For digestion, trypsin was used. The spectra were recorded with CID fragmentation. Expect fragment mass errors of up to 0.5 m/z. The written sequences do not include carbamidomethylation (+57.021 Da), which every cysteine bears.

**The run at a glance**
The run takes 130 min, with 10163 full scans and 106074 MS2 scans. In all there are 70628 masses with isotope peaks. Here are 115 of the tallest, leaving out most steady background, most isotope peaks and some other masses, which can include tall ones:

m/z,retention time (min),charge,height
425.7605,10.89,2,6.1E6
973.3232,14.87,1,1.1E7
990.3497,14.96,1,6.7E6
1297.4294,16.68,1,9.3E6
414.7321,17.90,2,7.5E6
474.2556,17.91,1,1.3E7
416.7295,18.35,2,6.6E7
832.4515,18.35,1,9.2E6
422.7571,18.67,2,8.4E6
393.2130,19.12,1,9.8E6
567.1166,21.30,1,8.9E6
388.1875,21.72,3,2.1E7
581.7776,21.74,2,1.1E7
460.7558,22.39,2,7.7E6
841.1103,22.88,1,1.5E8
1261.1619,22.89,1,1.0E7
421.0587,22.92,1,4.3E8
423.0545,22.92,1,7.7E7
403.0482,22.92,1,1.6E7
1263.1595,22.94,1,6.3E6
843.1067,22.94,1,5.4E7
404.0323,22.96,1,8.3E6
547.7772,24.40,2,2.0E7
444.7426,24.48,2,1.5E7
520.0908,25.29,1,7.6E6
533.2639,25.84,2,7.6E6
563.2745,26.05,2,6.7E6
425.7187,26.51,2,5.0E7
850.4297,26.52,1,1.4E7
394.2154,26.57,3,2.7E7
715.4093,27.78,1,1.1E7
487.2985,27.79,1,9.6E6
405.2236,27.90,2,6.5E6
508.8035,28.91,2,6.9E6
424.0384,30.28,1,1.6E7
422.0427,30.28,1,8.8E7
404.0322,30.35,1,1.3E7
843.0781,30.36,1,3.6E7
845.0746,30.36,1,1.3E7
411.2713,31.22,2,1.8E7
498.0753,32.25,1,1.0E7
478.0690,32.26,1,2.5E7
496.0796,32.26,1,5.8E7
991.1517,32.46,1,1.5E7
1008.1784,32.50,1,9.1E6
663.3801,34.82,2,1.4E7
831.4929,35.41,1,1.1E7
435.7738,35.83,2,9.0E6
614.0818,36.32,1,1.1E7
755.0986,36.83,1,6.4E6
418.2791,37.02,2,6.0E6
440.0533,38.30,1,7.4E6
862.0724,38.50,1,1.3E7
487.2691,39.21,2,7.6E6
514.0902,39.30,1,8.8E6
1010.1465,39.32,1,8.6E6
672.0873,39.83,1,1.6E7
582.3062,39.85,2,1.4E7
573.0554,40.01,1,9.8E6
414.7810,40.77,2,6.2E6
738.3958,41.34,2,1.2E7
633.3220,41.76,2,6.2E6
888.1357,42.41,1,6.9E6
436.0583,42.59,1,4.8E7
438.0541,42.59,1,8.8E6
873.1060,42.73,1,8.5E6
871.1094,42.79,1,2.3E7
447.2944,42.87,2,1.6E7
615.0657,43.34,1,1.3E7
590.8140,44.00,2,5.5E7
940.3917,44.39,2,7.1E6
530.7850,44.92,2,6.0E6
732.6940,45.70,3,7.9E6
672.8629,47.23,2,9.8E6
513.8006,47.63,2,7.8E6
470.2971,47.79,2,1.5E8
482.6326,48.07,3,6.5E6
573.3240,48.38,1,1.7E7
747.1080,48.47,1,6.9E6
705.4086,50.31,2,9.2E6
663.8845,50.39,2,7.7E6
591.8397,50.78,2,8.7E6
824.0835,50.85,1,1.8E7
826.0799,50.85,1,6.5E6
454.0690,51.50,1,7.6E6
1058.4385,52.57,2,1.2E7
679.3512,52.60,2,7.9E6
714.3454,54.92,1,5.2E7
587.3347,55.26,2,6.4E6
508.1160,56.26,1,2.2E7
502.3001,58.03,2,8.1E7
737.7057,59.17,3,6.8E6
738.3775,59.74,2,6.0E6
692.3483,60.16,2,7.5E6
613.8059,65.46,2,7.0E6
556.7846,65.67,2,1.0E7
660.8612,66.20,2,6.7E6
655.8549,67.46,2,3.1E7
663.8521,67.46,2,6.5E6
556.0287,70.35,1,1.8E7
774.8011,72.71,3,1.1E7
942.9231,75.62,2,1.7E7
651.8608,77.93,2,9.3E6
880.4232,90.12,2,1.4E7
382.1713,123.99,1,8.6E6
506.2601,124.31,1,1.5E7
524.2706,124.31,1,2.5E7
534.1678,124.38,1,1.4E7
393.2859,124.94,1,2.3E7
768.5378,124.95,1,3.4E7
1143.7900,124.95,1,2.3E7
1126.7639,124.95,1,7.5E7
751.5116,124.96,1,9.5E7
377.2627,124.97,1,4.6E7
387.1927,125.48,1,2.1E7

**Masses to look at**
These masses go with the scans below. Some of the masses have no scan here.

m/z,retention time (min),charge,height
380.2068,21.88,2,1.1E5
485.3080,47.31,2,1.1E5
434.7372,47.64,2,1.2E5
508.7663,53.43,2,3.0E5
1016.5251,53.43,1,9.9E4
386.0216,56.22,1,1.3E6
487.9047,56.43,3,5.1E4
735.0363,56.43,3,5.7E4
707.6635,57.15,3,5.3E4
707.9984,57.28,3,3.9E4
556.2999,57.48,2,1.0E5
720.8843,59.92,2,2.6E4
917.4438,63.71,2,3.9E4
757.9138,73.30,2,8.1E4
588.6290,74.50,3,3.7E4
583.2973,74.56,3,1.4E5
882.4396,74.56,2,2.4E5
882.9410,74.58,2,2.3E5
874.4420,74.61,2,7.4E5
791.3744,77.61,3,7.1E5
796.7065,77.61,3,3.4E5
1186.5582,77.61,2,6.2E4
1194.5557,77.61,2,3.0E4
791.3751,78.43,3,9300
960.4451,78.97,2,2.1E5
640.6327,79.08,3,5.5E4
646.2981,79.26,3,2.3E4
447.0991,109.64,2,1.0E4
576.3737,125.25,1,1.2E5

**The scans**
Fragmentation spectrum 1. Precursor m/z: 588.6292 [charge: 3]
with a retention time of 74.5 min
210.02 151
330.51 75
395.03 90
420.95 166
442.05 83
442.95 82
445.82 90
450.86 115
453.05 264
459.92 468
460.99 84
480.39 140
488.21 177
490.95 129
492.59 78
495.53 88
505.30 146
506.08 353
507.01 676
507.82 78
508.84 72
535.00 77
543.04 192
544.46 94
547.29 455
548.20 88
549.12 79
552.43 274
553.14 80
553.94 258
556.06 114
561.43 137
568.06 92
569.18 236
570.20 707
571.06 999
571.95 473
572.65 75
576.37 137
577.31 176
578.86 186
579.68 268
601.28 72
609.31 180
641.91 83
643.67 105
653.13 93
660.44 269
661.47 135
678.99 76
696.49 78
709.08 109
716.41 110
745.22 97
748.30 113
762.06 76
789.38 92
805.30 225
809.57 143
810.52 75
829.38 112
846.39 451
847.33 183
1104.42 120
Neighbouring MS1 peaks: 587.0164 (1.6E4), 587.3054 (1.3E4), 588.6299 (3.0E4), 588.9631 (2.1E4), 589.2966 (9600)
Assignments:
459.92  b9(2+)
547.29  y5
846.39  y8
660.44  y6
805.30  b8
847.33  y8 iso1
609.31  b12(2+)
488.21  b10(2+)
809.57  b16(2+)
480.39  y9(2+)
661.47  y6 iso1
1104.42  b11
450.86  b9-H2O(2+)
748.30  b7
829.38  y8-NH3
653.13  b13(2+)
789.38  y7
548.20  y5 iso1
696.49  y13(2+)
601.28  b6
Leading candidate: SGVEEVM[Oxidation]GLGELSALEK (confidence 99%)

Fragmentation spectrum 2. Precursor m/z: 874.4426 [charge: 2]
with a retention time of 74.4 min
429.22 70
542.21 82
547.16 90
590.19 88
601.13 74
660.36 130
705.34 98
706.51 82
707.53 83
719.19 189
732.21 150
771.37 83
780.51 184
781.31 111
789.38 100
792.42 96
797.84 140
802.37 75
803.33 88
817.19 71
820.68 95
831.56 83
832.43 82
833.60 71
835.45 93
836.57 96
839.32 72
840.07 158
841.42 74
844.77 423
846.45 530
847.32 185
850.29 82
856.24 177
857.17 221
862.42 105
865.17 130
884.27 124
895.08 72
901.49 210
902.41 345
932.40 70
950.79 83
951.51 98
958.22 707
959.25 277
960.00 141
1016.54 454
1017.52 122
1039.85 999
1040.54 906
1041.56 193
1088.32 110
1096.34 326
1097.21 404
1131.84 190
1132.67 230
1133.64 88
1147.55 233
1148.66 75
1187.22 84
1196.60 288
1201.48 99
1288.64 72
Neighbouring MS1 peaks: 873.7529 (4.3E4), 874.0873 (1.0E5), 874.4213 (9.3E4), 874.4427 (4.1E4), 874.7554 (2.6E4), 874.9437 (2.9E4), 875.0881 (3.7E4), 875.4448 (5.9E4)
Relative to scan 1, the neutral mass is about 16.00 Da lighter. The peaks in common include scan 1's b6, y5, y6 and y8. Moved by the same mass: scan 1's b7 to 732.21, b11 to 1088.32.
Assignments:
846.45  y8
1016.54  y10
902.41  b9
1147.55  y11
847.32  y8 iso1
732.21  b7
660.36  y6
884.27  b9-H2O
1017.52  y10 iso1
1088.32  b11
789.38  y7 or b8
1201.48  b12
547.16  y5
771.37  b8-H2O or y7-H2O
802.37  y15(2+)
1148.66  y11 iso1
601.13  b6
1288.64  b13
Leading candidate: SGVEEVMGLGELSALEK (confidence 99%)

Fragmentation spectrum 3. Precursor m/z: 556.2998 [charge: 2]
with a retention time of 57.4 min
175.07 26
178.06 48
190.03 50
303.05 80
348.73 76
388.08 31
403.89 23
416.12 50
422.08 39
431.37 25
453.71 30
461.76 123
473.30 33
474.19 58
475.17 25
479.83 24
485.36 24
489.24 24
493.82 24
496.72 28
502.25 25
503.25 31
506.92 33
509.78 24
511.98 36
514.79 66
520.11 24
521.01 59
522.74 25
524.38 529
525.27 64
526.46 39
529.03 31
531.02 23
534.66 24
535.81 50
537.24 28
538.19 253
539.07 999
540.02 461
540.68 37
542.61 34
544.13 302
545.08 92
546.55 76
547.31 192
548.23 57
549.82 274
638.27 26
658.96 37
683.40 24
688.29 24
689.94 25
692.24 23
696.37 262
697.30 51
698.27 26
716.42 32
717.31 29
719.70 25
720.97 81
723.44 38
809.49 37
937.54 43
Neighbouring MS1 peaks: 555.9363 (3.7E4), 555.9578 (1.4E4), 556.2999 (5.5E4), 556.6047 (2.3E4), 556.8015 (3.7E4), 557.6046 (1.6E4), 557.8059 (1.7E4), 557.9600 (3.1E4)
Assignments:
696.37  y6
547.31  p-H2O(2+)
461.76  y8(2+)
303.05  b2
697.30  y6 iso1
416.12  b3
190.03  b1
937.54  b8
723.44  b6
809.49  y7
175.07  y1
502.25  y4
Leading candidate: [Acetyl]-M[Oxidation]LLHGLVDR (confidence 98%)

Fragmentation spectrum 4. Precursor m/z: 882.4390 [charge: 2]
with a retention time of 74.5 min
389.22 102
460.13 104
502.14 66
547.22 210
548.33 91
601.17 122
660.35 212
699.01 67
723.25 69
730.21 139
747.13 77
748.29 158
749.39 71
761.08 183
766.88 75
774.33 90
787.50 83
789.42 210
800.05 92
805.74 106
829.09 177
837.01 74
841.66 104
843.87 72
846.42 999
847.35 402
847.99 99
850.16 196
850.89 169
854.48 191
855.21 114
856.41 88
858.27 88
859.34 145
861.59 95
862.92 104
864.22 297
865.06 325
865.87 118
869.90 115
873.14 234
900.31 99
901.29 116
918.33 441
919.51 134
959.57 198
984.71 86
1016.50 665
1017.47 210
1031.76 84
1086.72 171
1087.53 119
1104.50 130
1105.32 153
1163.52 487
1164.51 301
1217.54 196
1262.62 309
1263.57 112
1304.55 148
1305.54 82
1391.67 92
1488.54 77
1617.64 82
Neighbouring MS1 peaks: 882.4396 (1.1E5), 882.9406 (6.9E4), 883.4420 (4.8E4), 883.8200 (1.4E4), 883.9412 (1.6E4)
Same neutral mass as scan 1, at another charge and at about the same time. The peaks in common include that scan's b6, b7, b11, y5, y6, y7 and y8.
Assignments:
846.42  y8
1016.50  y10
1163.52  y11
918.33  b9
847.35  y8 iso1
1262.62  y12
1164.51  y11 iso1
660.35  y6
547.22  y5
789.42  y7
1017.47  y10 iso1
959.57  y9
1217.54  b12
761.08  y14(2+)
748.29  b7
1304.55  b13
730.21  b7-H2O
919.51  b9 iso1
1104.50  b11
601.17  b6
1263.57  y12 iso1
460.13  y4
389.22  y3
900.31  b9-H2O
1391.67  y13
548.33  y5 iso1
1617.64  b16
1305.54  b13 iso1
1488.54  b15
749.39  b7 iso1
502.14  b5
Leading candidate: SGVEEVM[Oxidation]GLGELSALEK (confidence 99%)

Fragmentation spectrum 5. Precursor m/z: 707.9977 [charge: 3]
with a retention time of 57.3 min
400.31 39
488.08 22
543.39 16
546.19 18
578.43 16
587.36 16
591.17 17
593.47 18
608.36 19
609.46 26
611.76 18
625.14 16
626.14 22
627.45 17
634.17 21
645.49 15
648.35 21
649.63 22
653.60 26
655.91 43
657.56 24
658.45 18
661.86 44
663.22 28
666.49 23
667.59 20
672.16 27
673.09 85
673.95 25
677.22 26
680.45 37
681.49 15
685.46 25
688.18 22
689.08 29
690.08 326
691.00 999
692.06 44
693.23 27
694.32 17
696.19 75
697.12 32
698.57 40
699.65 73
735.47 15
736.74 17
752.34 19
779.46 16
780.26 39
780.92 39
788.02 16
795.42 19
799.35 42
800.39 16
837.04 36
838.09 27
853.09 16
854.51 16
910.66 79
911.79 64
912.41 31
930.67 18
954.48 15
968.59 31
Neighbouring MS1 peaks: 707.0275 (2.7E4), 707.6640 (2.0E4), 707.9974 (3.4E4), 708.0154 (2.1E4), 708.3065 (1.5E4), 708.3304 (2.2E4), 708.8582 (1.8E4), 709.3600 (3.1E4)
Assignments:
910.66  y16(2+)
661.86  b11(2+)
799.35  y7
837.04  y15(2+)
800.39  y7 iso1
Leading candidate: WDFISEEEGKTPDVPSER isolated at M+1 (confidence 90%)

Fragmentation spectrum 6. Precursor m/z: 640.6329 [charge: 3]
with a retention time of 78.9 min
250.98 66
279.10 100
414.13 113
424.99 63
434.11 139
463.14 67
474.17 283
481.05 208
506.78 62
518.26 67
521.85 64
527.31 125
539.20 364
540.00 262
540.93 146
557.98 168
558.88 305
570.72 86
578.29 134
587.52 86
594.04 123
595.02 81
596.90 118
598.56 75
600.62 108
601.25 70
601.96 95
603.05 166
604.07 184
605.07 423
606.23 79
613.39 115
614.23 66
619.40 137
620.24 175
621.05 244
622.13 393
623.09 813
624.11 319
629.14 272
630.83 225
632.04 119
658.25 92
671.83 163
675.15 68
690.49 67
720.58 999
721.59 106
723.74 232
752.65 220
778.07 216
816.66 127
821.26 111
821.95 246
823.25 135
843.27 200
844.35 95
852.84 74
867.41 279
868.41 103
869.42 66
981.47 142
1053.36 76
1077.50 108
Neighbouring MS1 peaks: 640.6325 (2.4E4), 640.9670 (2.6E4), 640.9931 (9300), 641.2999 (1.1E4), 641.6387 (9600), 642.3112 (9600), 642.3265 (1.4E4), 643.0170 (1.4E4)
Assignments:
720.58  y13(2+)
623.09  y11(2+)
605.07  y5
539.20  y9(2+)
474.17  y4
867.41  y7
723.74  b13(2+)
752.65  b14(2+)
778.07  y14(2+)
481.05  b4
843.27  b8
671.83  y12(2+)
434.11  y7(2+)
578.29  b5
816.66  b15(2+)
527.31  b10(2+)
821.26  y15(2+)
1077.50  y9
600.62  b11(2+)
868.41  y7 iso1
279.10  b2
844.35  b8 iso1
658.25  b12(2+)
606.23  y5 iso1
1053.36  b10
675.15  b6
518.26  b10-H2O(2+)
463.14  b4-H2O
250.98  a2
Leading candidate: DYSDPPPAPLFDMGELR (confidence 99%)

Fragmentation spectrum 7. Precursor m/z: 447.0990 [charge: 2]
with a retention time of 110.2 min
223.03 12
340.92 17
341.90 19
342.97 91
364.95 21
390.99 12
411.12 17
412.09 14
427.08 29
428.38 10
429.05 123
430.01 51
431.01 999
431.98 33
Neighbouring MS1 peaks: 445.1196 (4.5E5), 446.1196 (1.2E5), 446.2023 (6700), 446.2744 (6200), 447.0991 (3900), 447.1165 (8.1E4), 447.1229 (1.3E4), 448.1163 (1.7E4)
Assignments: nothing assigned
Leading candidate: no reliable match

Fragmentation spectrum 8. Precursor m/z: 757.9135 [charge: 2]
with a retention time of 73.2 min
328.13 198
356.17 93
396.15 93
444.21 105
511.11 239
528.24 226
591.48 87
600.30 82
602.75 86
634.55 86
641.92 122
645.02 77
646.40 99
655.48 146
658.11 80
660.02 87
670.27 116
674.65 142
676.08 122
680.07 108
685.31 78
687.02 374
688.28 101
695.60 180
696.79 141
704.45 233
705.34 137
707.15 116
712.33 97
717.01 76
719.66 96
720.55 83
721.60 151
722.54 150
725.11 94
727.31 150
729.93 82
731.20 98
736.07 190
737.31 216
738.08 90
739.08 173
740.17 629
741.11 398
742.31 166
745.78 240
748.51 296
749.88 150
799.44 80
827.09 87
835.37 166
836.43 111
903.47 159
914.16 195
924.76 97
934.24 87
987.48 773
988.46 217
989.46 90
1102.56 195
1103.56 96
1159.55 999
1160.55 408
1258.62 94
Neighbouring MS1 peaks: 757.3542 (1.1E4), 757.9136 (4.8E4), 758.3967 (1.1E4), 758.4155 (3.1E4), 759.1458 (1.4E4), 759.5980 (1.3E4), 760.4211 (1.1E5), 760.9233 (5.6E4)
Assignments:
1159.55  y11
987.48  y9
740.17  b8
1160.55  y11 iso1
687.02  y13(2+)
511.11  b6-NH3
704.45  y6
528.24  b6
988.46  y9 iso1
328.13  a4
1102.56  y10
705.34  y6 iso1
444.21  y4
1103.56  y10 iso1
1258.62  y12
396.15  b5-NH3
356.17  b4
Leading candidate: AANVGDPDALFLALK (confidence 99%)

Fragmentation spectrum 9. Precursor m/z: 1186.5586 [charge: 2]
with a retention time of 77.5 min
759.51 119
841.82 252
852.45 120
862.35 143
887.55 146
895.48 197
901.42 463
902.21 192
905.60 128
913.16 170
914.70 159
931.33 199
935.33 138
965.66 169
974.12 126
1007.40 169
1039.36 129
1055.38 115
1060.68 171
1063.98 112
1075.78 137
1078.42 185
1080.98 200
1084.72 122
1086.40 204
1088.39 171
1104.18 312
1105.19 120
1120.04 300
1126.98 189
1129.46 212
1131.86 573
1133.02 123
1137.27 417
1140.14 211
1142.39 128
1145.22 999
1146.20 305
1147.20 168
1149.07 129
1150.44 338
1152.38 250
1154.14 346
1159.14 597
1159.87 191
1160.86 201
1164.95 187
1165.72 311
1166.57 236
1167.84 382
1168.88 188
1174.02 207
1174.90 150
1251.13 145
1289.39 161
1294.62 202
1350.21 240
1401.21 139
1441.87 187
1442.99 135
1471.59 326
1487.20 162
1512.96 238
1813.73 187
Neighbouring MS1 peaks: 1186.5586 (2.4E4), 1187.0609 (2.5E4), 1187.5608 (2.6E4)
Assignments:
1131.86  y11
901.42  y9
1471.59  b12
1512.96  y14
1294.62  y12
931.33  b8
1813.73  b16
1441.87  y13
1078.42  b9
1442.99  y13 iso1
1133.02  y11 iso1
Leading candidate: YDDISEHAFYMVGGIDEVIAK (confidence 90%)

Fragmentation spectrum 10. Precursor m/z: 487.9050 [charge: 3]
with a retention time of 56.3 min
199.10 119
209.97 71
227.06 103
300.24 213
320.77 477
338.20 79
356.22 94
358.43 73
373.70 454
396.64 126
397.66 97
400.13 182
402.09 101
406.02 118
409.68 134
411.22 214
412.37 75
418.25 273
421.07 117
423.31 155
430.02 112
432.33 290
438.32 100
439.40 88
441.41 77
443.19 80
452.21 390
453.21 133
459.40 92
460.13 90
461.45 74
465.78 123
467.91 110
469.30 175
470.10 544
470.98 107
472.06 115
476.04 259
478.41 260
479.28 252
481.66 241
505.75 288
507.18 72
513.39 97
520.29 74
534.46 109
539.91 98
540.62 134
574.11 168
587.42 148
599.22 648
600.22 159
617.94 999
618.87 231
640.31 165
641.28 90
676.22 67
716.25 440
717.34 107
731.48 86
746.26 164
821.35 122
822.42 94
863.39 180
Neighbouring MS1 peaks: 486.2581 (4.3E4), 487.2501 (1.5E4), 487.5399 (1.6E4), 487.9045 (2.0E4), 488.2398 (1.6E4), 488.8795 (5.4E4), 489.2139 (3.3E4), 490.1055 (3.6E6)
Assignments:
599.22  y4
373.70  y5(2+)
716.25  b6
452.21  y3
432.33  b7(2+)
505.75  b8(2+)
300.24  y4(2+)
863.39  b7
746.26  y5
600.22  y4 iso1
423.31  b7-H2O(2+)
453.21  y3 iso1
717.34  b6 iso1
438.32  y6(2+)
338.20  y2
358.43  b6(2+)
Leading candidate: KDITEEFFNYR (confidence 98%)

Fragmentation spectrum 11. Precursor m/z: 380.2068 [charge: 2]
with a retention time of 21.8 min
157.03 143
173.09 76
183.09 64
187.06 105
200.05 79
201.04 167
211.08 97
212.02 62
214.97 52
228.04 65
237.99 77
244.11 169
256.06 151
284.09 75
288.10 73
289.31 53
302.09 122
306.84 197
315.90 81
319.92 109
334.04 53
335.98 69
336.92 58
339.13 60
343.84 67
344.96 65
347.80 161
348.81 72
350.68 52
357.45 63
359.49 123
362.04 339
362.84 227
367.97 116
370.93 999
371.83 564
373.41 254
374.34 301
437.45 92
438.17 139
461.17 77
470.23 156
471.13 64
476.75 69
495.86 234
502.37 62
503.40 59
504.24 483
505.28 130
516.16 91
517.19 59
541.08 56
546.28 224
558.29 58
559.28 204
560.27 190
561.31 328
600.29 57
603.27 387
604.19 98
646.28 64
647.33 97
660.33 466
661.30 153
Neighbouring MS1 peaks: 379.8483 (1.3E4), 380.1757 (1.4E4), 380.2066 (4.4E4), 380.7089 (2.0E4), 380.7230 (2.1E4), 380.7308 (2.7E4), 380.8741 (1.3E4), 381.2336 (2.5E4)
Assignments:
370.93  p-H2O(2+)
504.24  y4
660.33  y6
603.27  y5
244.11  y2
661.30  y6 iso1
256.06  b3
157.03  b2
505.28  y4 iso1
302.09  y5(2+)
604.19  y5 iso1
516.16  b5
228.04  a3
Leading candidate: VGVMEPK (confidence 70%)

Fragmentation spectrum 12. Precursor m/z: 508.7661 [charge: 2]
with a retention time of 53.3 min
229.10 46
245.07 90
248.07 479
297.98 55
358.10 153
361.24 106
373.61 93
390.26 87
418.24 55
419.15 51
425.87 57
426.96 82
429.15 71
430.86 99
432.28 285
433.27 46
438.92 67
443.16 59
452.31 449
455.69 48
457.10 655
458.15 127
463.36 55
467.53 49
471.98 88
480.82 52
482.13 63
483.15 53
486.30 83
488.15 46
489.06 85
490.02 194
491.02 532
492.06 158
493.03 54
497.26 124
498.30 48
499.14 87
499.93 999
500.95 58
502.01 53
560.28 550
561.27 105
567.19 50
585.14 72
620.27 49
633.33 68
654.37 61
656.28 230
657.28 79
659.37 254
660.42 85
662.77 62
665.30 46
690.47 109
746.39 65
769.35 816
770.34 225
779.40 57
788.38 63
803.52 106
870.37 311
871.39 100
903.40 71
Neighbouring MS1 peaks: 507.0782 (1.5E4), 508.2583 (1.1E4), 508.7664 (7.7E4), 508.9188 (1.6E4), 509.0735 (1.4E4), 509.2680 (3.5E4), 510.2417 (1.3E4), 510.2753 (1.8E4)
Assignments:
499.93  p-H2O(2+)
769.35  b7
457.10  b4
560.28  y5
248.07  y2
452.31  y8(2+)
870.37  b8
432.28  y4
659.37  y6
656.28  b6
770.34  b7 iso1
358.10  b3
458.15  b4 iso1
361.24  y3
561.27  y5 iso1
871.39  b8 iso1
660.42  y6 iso1
657.28  b6 iso1
585.14  b5
429.15  a4
903.40  y8
788.38  y7
567.19  b5-H2O
229.10  b2
433.27  y4 iso1
Leading candidate: [Acetyl]-ADEVQALTK (confidence 99%)

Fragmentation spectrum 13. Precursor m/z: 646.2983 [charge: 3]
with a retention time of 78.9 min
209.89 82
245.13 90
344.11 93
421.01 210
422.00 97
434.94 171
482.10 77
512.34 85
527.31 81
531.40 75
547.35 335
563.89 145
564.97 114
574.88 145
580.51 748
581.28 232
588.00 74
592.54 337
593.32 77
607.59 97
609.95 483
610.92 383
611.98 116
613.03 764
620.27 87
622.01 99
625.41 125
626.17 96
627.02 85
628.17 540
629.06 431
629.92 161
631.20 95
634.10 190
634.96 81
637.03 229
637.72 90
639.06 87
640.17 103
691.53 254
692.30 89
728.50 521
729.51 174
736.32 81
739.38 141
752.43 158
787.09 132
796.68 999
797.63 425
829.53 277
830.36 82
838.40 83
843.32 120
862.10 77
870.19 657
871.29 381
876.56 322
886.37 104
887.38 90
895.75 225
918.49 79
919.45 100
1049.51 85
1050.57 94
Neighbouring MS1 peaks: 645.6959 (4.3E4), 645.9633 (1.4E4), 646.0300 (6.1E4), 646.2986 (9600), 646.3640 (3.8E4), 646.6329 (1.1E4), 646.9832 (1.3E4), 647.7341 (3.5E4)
Assignments: nothing assigned
Leading candidate: no confident match

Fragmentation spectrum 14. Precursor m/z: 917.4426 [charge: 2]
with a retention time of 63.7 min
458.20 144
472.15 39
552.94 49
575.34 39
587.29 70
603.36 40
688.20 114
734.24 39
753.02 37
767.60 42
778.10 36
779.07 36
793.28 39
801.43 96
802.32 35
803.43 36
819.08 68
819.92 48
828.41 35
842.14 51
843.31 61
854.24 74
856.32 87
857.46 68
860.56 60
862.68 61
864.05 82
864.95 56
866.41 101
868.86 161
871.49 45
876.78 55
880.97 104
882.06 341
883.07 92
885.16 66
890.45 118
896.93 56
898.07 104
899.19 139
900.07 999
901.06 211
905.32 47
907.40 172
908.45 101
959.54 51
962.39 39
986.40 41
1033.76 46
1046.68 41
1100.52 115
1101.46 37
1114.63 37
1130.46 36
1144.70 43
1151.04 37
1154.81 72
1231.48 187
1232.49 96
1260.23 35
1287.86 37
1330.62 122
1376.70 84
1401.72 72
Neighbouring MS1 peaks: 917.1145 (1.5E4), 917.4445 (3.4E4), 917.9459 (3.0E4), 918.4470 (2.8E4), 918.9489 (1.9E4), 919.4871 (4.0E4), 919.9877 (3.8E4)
Assignments:
1231.48  y11
458.20  y4
1330.62  y12
1100.52  y10
688.20  y6
1232.49  y11 iso1
801.43  y7
1376.70  b13
1401.72  y13
587.29  y5
986.40  y9
603.36  b6
734.24  b7
962.39  b9
575.34  a6
1101.46  y10 iso1
802.32  y7 iso1
Leading candidate: FGDIAVMNNALTEGPER (confidence 99%)

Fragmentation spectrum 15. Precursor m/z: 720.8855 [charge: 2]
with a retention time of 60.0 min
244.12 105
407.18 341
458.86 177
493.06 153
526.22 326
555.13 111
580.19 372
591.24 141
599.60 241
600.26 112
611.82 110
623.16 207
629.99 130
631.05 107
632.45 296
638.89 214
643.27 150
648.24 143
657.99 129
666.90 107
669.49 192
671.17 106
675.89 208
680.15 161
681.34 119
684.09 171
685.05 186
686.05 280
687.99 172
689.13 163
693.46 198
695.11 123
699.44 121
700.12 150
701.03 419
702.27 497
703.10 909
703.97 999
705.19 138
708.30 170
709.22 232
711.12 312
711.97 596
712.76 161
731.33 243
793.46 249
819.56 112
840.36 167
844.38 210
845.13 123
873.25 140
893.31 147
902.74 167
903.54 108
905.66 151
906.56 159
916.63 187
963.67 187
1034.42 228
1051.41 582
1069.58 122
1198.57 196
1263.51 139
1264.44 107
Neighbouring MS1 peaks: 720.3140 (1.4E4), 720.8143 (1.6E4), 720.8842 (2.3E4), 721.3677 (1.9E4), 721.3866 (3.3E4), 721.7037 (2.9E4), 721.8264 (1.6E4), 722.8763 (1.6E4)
Assignments:
711.97  p-H2O(2+)
407.18  y3
793.46  y7
731.33  b6-H2O
1034.42  b9
1198.57  y10
906.56  y8
648.24  b5
591.24  y5
1069.58  y9
244.12  y2
Leading candidate: LEEYITTALYPK (confidence 99%)

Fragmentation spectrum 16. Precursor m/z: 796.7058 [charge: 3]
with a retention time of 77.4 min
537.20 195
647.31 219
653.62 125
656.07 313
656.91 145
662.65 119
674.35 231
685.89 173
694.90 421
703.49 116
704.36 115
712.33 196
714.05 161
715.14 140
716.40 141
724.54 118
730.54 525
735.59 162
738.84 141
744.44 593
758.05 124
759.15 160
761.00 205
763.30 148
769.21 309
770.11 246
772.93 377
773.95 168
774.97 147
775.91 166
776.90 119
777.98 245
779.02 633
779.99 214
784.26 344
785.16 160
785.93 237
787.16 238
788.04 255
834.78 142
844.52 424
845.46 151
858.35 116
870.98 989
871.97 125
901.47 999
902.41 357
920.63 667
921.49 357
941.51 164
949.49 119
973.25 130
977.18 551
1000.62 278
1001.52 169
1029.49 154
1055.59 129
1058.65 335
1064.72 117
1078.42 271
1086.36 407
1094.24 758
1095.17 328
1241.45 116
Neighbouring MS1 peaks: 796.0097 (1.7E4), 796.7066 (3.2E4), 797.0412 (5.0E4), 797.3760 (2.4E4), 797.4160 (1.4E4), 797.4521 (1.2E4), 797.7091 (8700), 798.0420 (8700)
Assignments:
901.47  y9
744.44  b12(2+)
844.52  y8
694.90  b11(2+)
1086.36  b19(2+)
772.93  b13(2+)
902.41  y9 iso1
656.07  y12(2+)
1000.62  y10
1078.42  b9
674.35  y6
1001.52  y10 iso1
941.51  y17(2+)
1029.49  b18(2+)
845.46  y8 iso1
1055.59  y19(2+)
1241.45  b10
Leading candidate: YDDISEHAFYM[Oxidation]VGGIDEVIAK (confidence 99%)

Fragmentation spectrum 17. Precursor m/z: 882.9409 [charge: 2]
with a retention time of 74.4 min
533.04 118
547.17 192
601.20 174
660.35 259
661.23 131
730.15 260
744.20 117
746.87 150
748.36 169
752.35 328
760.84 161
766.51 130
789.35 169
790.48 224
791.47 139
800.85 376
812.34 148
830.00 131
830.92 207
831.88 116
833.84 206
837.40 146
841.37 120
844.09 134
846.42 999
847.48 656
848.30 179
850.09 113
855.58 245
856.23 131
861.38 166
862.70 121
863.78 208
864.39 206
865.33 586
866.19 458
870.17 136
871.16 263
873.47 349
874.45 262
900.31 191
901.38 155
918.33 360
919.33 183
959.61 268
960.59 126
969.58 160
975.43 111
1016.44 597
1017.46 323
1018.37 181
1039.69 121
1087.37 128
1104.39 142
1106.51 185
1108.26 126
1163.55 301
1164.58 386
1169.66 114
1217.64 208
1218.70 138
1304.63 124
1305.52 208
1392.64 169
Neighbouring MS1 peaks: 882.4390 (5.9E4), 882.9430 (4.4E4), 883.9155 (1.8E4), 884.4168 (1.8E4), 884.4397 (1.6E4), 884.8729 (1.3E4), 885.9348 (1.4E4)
Assignments:
846.42  y8
847.48  y8 iso1
1016.44  y10
918.33  b9
873.47  p-H2O(2+)
1017.46  y10 iso1
1163.55  y11
959.61  y9
730.15  b7-H2O
660.35  y6
1217.64  b12
547.17  y5
900.31  b9-H2O
919.33  b9 iso1
601.20  b6
789.35  y7
748.36  b7
760.84  y14(2+)
1104.39  b11
1218.70  b12 iso1
661.23  y6 iso1
960.59  y9 iso1
1304.63  b13
975.43  b10
Leading candidate: SGVEEVM[Oxidation]GLGELSALEK isolated at M+1 (confidence 99%)

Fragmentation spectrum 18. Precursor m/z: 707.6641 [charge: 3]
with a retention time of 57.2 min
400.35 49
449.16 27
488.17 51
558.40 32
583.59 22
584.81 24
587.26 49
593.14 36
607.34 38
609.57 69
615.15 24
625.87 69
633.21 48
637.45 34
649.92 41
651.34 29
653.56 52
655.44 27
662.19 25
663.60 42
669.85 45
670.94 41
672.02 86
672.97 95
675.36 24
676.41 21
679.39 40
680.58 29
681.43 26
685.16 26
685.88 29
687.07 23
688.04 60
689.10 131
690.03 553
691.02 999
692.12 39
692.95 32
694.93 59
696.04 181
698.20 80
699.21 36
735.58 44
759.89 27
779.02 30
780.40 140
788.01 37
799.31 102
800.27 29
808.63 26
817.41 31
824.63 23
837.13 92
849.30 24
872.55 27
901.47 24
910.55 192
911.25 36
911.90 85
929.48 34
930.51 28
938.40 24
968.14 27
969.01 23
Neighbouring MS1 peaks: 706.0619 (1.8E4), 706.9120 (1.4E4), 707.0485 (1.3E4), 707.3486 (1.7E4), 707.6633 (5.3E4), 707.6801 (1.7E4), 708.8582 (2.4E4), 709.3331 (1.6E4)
Assignments:
910.55  y16(2+)
780.40  y14(2+)
799.31  y7
837.13  y15(2+)
672.02  y12(2+)
488.17  y4
587.26  y5
800.27  y7 iso1
449.16  b3
Leading candidate: WDFISEEEGKTPDVPSER (confidence 99%)

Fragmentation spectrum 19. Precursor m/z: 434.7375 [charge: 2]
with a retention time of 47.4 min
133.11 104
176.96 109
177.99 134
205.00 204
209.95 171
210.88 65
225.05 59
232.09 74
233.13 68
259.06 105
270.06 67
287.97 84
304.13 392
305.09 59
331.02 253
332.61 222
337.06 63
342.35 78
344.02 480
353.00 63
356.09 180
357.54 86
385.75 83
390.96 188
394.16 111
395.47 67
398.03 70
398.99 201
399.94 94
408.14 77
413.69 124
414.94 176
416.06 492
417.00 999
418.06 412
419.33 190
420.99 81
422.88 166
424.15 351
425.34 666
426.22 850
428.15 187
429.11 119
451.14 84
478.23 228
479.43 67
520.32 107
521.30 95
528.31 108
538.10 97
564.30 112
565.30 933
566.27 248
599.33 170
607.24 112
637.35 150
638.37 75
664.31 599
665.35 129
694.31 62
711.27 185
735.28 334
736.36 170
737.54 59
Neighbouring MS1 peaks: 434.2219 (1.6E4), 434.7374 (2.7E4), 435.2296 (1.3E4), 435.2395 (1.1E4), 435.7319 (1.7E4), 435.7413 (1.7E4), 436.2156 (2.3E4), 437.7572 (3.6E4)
Assignments:
565.30  y5
425.34  p-H2O(2+)
664.31  y6
304.13  b3
331.02  y3
566.27  y5 iso1
478.23  y4
332.61  y6(2+)
205.00  b2
637.35  b6
665.35  y6 iso1
176.96  a2
638.37  b6 iso1
232.09  y2
479.43  y4 iso1
694.31  b7
Leading candidate: GFVSFVGR (confidence 99%)

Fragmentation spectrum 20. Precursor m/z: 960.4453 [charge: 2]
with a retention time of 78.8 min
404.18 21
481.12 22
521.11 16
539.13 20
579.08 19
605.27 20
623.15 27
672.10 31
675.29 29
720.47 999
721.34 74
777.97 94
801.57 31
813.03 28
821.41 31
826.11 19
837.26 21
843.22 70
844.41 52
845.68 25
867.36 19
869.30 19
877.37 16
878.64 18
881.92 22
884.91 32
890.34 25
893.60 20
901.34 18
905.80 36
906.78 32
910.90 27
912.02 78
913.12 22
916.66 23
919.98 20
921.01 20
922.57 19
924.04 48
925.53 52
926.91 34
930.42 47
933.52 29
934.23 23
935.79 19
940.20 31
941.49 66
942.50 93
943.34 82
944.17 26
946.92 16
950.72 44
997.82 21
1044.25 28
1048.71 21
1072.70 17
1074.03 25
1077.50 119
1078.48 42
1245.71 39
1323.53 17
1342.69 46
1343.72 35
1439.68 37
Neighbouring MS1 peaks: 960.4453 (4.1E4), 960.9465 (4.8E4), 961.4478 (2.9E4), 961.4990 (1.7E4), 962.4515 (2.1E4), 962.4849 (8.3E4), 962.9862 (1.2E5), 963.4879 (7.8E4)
The same neutral mass as scan 6, at another charge and at about the same time. The peaks in common include scan 6's b4, b6, b8, y5, y7, y9, y14(2+) and y15(2+).
Assignments:
720.47  y6 or y13(2+)
1077.50  y9
777.97  y14(2+)
843.22  b8
1342.69  y12
1078.48  y9 iso1
1245.71  y11
1439.68  y13
1343.72  y12 iso1
940.20  b9
821.41  y15(2+)
675.29  b6
481.12  b4
605.27  y5
867.36  y7
Leading candidate: DYSDPPPAPLFDMGELR (confidence 99%)

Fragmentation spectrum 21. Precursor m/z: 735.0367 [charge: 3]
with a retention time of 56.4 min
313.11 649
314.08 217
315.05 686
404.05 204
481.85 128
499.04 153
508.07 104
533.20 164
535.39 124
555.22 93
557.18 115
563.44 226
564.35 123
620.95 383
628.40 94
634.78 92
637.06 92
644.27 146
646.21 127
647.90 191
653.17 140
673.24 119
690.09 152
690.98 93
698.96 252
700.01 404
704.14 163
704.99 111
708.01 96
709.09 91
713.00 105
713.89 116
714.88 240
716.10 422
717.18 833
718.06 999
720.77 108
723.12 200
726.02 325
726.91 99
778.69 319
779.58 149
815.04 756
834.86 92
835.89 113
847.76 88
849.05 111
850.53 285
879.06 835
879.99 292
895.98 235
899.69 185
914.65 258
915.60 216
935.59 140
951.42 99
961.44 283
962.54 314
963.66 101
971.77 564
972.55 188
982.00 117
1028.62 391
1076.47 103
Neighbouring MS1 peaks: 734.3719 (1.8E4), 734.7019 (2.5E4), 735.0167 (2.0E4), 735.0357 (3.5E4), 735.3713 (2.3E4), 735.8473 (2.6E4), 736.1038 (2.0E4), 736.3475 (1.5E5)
Assignments:
879.06  y18(2+)
815.04  y16(2+)
971.77  y20(2+)
850.53  y17(2+)
914.65  y19(2+)
644.27  y6
713.00  y14(2+)
Leading candidate: FLNAGAFGTGTDGHVLPAEATR isolated at M+1 (confidence 65%)

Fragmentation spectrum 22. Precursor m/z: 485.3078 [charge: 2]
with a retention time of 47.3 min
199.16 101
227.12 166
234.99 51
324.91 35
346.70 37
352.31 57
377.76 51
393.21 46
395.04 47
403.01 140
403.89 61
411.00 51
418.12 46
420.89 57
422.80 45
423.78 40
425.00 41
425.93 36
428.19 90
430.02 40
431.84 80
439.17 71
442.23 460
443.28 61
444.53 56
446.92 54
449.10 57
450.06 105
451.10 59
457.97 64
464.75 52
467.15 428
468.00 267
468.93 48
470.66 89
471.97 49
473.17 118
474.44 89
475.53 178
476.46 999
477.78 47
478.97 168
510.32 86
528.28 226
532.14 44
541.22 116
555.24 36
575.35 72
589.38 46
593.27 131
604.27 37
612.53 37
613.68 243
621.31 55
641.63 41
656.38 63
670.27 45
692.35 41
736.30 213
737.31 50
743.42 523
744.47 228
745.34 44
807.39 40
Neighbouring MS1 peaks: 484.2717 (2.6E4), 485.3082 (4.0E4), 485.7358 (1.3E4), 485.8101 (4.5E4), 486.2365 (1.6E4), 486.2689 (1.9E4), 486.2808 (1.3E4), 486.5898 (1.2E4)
Assignments:
476.46  p-H2O(2+)
743.42  y7
442.23  y4
744.47  y7 iso1
528.28  b5
227.12  b2
199.16  a2
510.32  b5-H2O
656.38  y6
443.28  y4 iso1
555.24  y5
Leading candidate: ILSTIPLGR (confidence 70%)

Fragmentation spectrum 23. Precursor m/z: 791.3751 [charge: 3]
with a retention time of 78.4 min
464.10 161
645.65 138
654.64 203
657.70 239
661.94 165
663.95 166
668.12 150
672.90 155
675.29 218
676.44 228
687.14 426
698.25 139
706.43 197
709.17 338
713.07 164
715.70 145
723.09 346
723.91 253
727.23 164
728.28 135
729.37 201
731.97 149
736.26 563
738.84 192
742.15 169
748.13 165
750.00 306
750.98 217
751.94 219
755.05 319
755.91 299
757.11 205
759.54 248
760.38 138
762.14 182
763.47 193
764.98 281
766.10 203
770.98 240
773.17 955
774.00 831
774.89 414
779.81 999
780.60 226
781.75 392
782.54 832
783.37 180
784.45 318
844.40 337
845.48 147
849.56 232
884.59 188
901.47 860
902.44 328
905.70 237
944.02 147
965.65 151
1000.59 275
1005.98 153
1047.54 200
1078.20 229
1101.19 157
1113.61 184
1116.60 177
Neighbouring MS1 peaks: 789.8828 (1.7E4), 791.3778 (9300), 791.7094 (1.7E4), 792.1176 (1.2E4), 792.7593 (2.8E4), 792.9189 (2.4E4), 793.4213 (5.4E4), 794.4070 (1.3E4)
Relative to scan 16, this peptide measures about 15.99 Da lighter. Shared peaks include that scan's y8, y9 and y10. Shifted by that mass, divided by the ion's charge: scan 16's b11(2+) to 687.14, b12(2+) to 736.26, b13(2+) to 764.98, y19(2+) to 1047.54.
Assignments:
901.47  y9
736.26  b12(2+)
687.14  b11(2+)
723.09  b6
844.40  y8
902.44  y9 iso1
784.45  b14-H2O(2+)
764.98  b13(2+)
1000.59  y10
1078.20  b19(2+) or b9
1047.54  y19(2+)
1113.61  b20(2+)
845.48  y8 iso1
Leading candidate: YDDISEHAFYMVGGIDEVIAK (confidence 90%)

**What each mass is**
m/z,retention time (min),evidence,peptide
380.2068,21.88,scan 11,VGVMEPK (uncertain)
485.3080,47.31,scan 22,ILSTIPLGR (uncertain)
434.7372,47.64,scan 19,GFVSFVGR
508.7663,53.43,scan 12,[Acetyl]-ADEVQALTK
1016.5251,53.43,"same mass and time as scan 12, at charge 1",[Acetyl]-ADEVQALTK
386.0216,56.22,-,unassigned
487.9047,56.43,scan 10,KDITEEFFNYR
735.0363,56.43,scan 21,FLNAGAFGTGTDGHVLPAEATR isolated at M+1 (uncertain)
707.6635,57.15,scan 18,WDFISEEEGKTPDVPSER
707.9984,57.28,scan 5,WDFISEEEGKTPDVPSER isolated at M+1
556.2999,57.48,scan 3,[Acetyl]-M[Oxidation]LLHGLVDR
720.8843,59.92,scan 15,LEEYITTALYPK
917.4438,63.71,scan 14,FGDIAVMNNALTEGPER
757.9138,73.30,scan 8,AANVGDPDALFLALK
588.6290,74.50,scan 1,SGVEEVM[Oxidation]GLGELSALEK
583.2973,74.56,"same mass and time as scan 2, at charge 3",SGVEEVMGLGELSALEK
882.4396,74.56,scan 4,SGVEEVM[Oxidation]GLGELSALEK
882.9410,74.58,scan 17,SGVEEVM[Oxidation]GLGELSALEK isolated at M+1
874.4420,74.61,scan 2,SGVEEVMGLGELSALEK
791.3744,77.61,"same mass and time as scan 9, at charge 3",YDDISEHAFYMVGGIDEVIAK
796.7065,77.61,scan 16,YDDISEHAFYM[Oxidation]VGGIDEVIAK
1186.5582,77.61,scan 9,YDDISEHAFYMVGGIDEVIAK
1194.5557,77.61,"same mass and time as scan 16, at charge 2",YDDISEHAFYM[Oxidation]VGGIDEVIAK
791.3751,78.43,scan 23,YDDISEHAFYMVGGIDEVIAK
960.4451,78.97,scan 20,DYSDPPPAPLFDMGELR
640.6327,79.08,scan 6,DYSDPPPAPLFDMGELR
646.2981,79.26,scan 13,unassigned
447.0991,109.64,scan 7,unassigned
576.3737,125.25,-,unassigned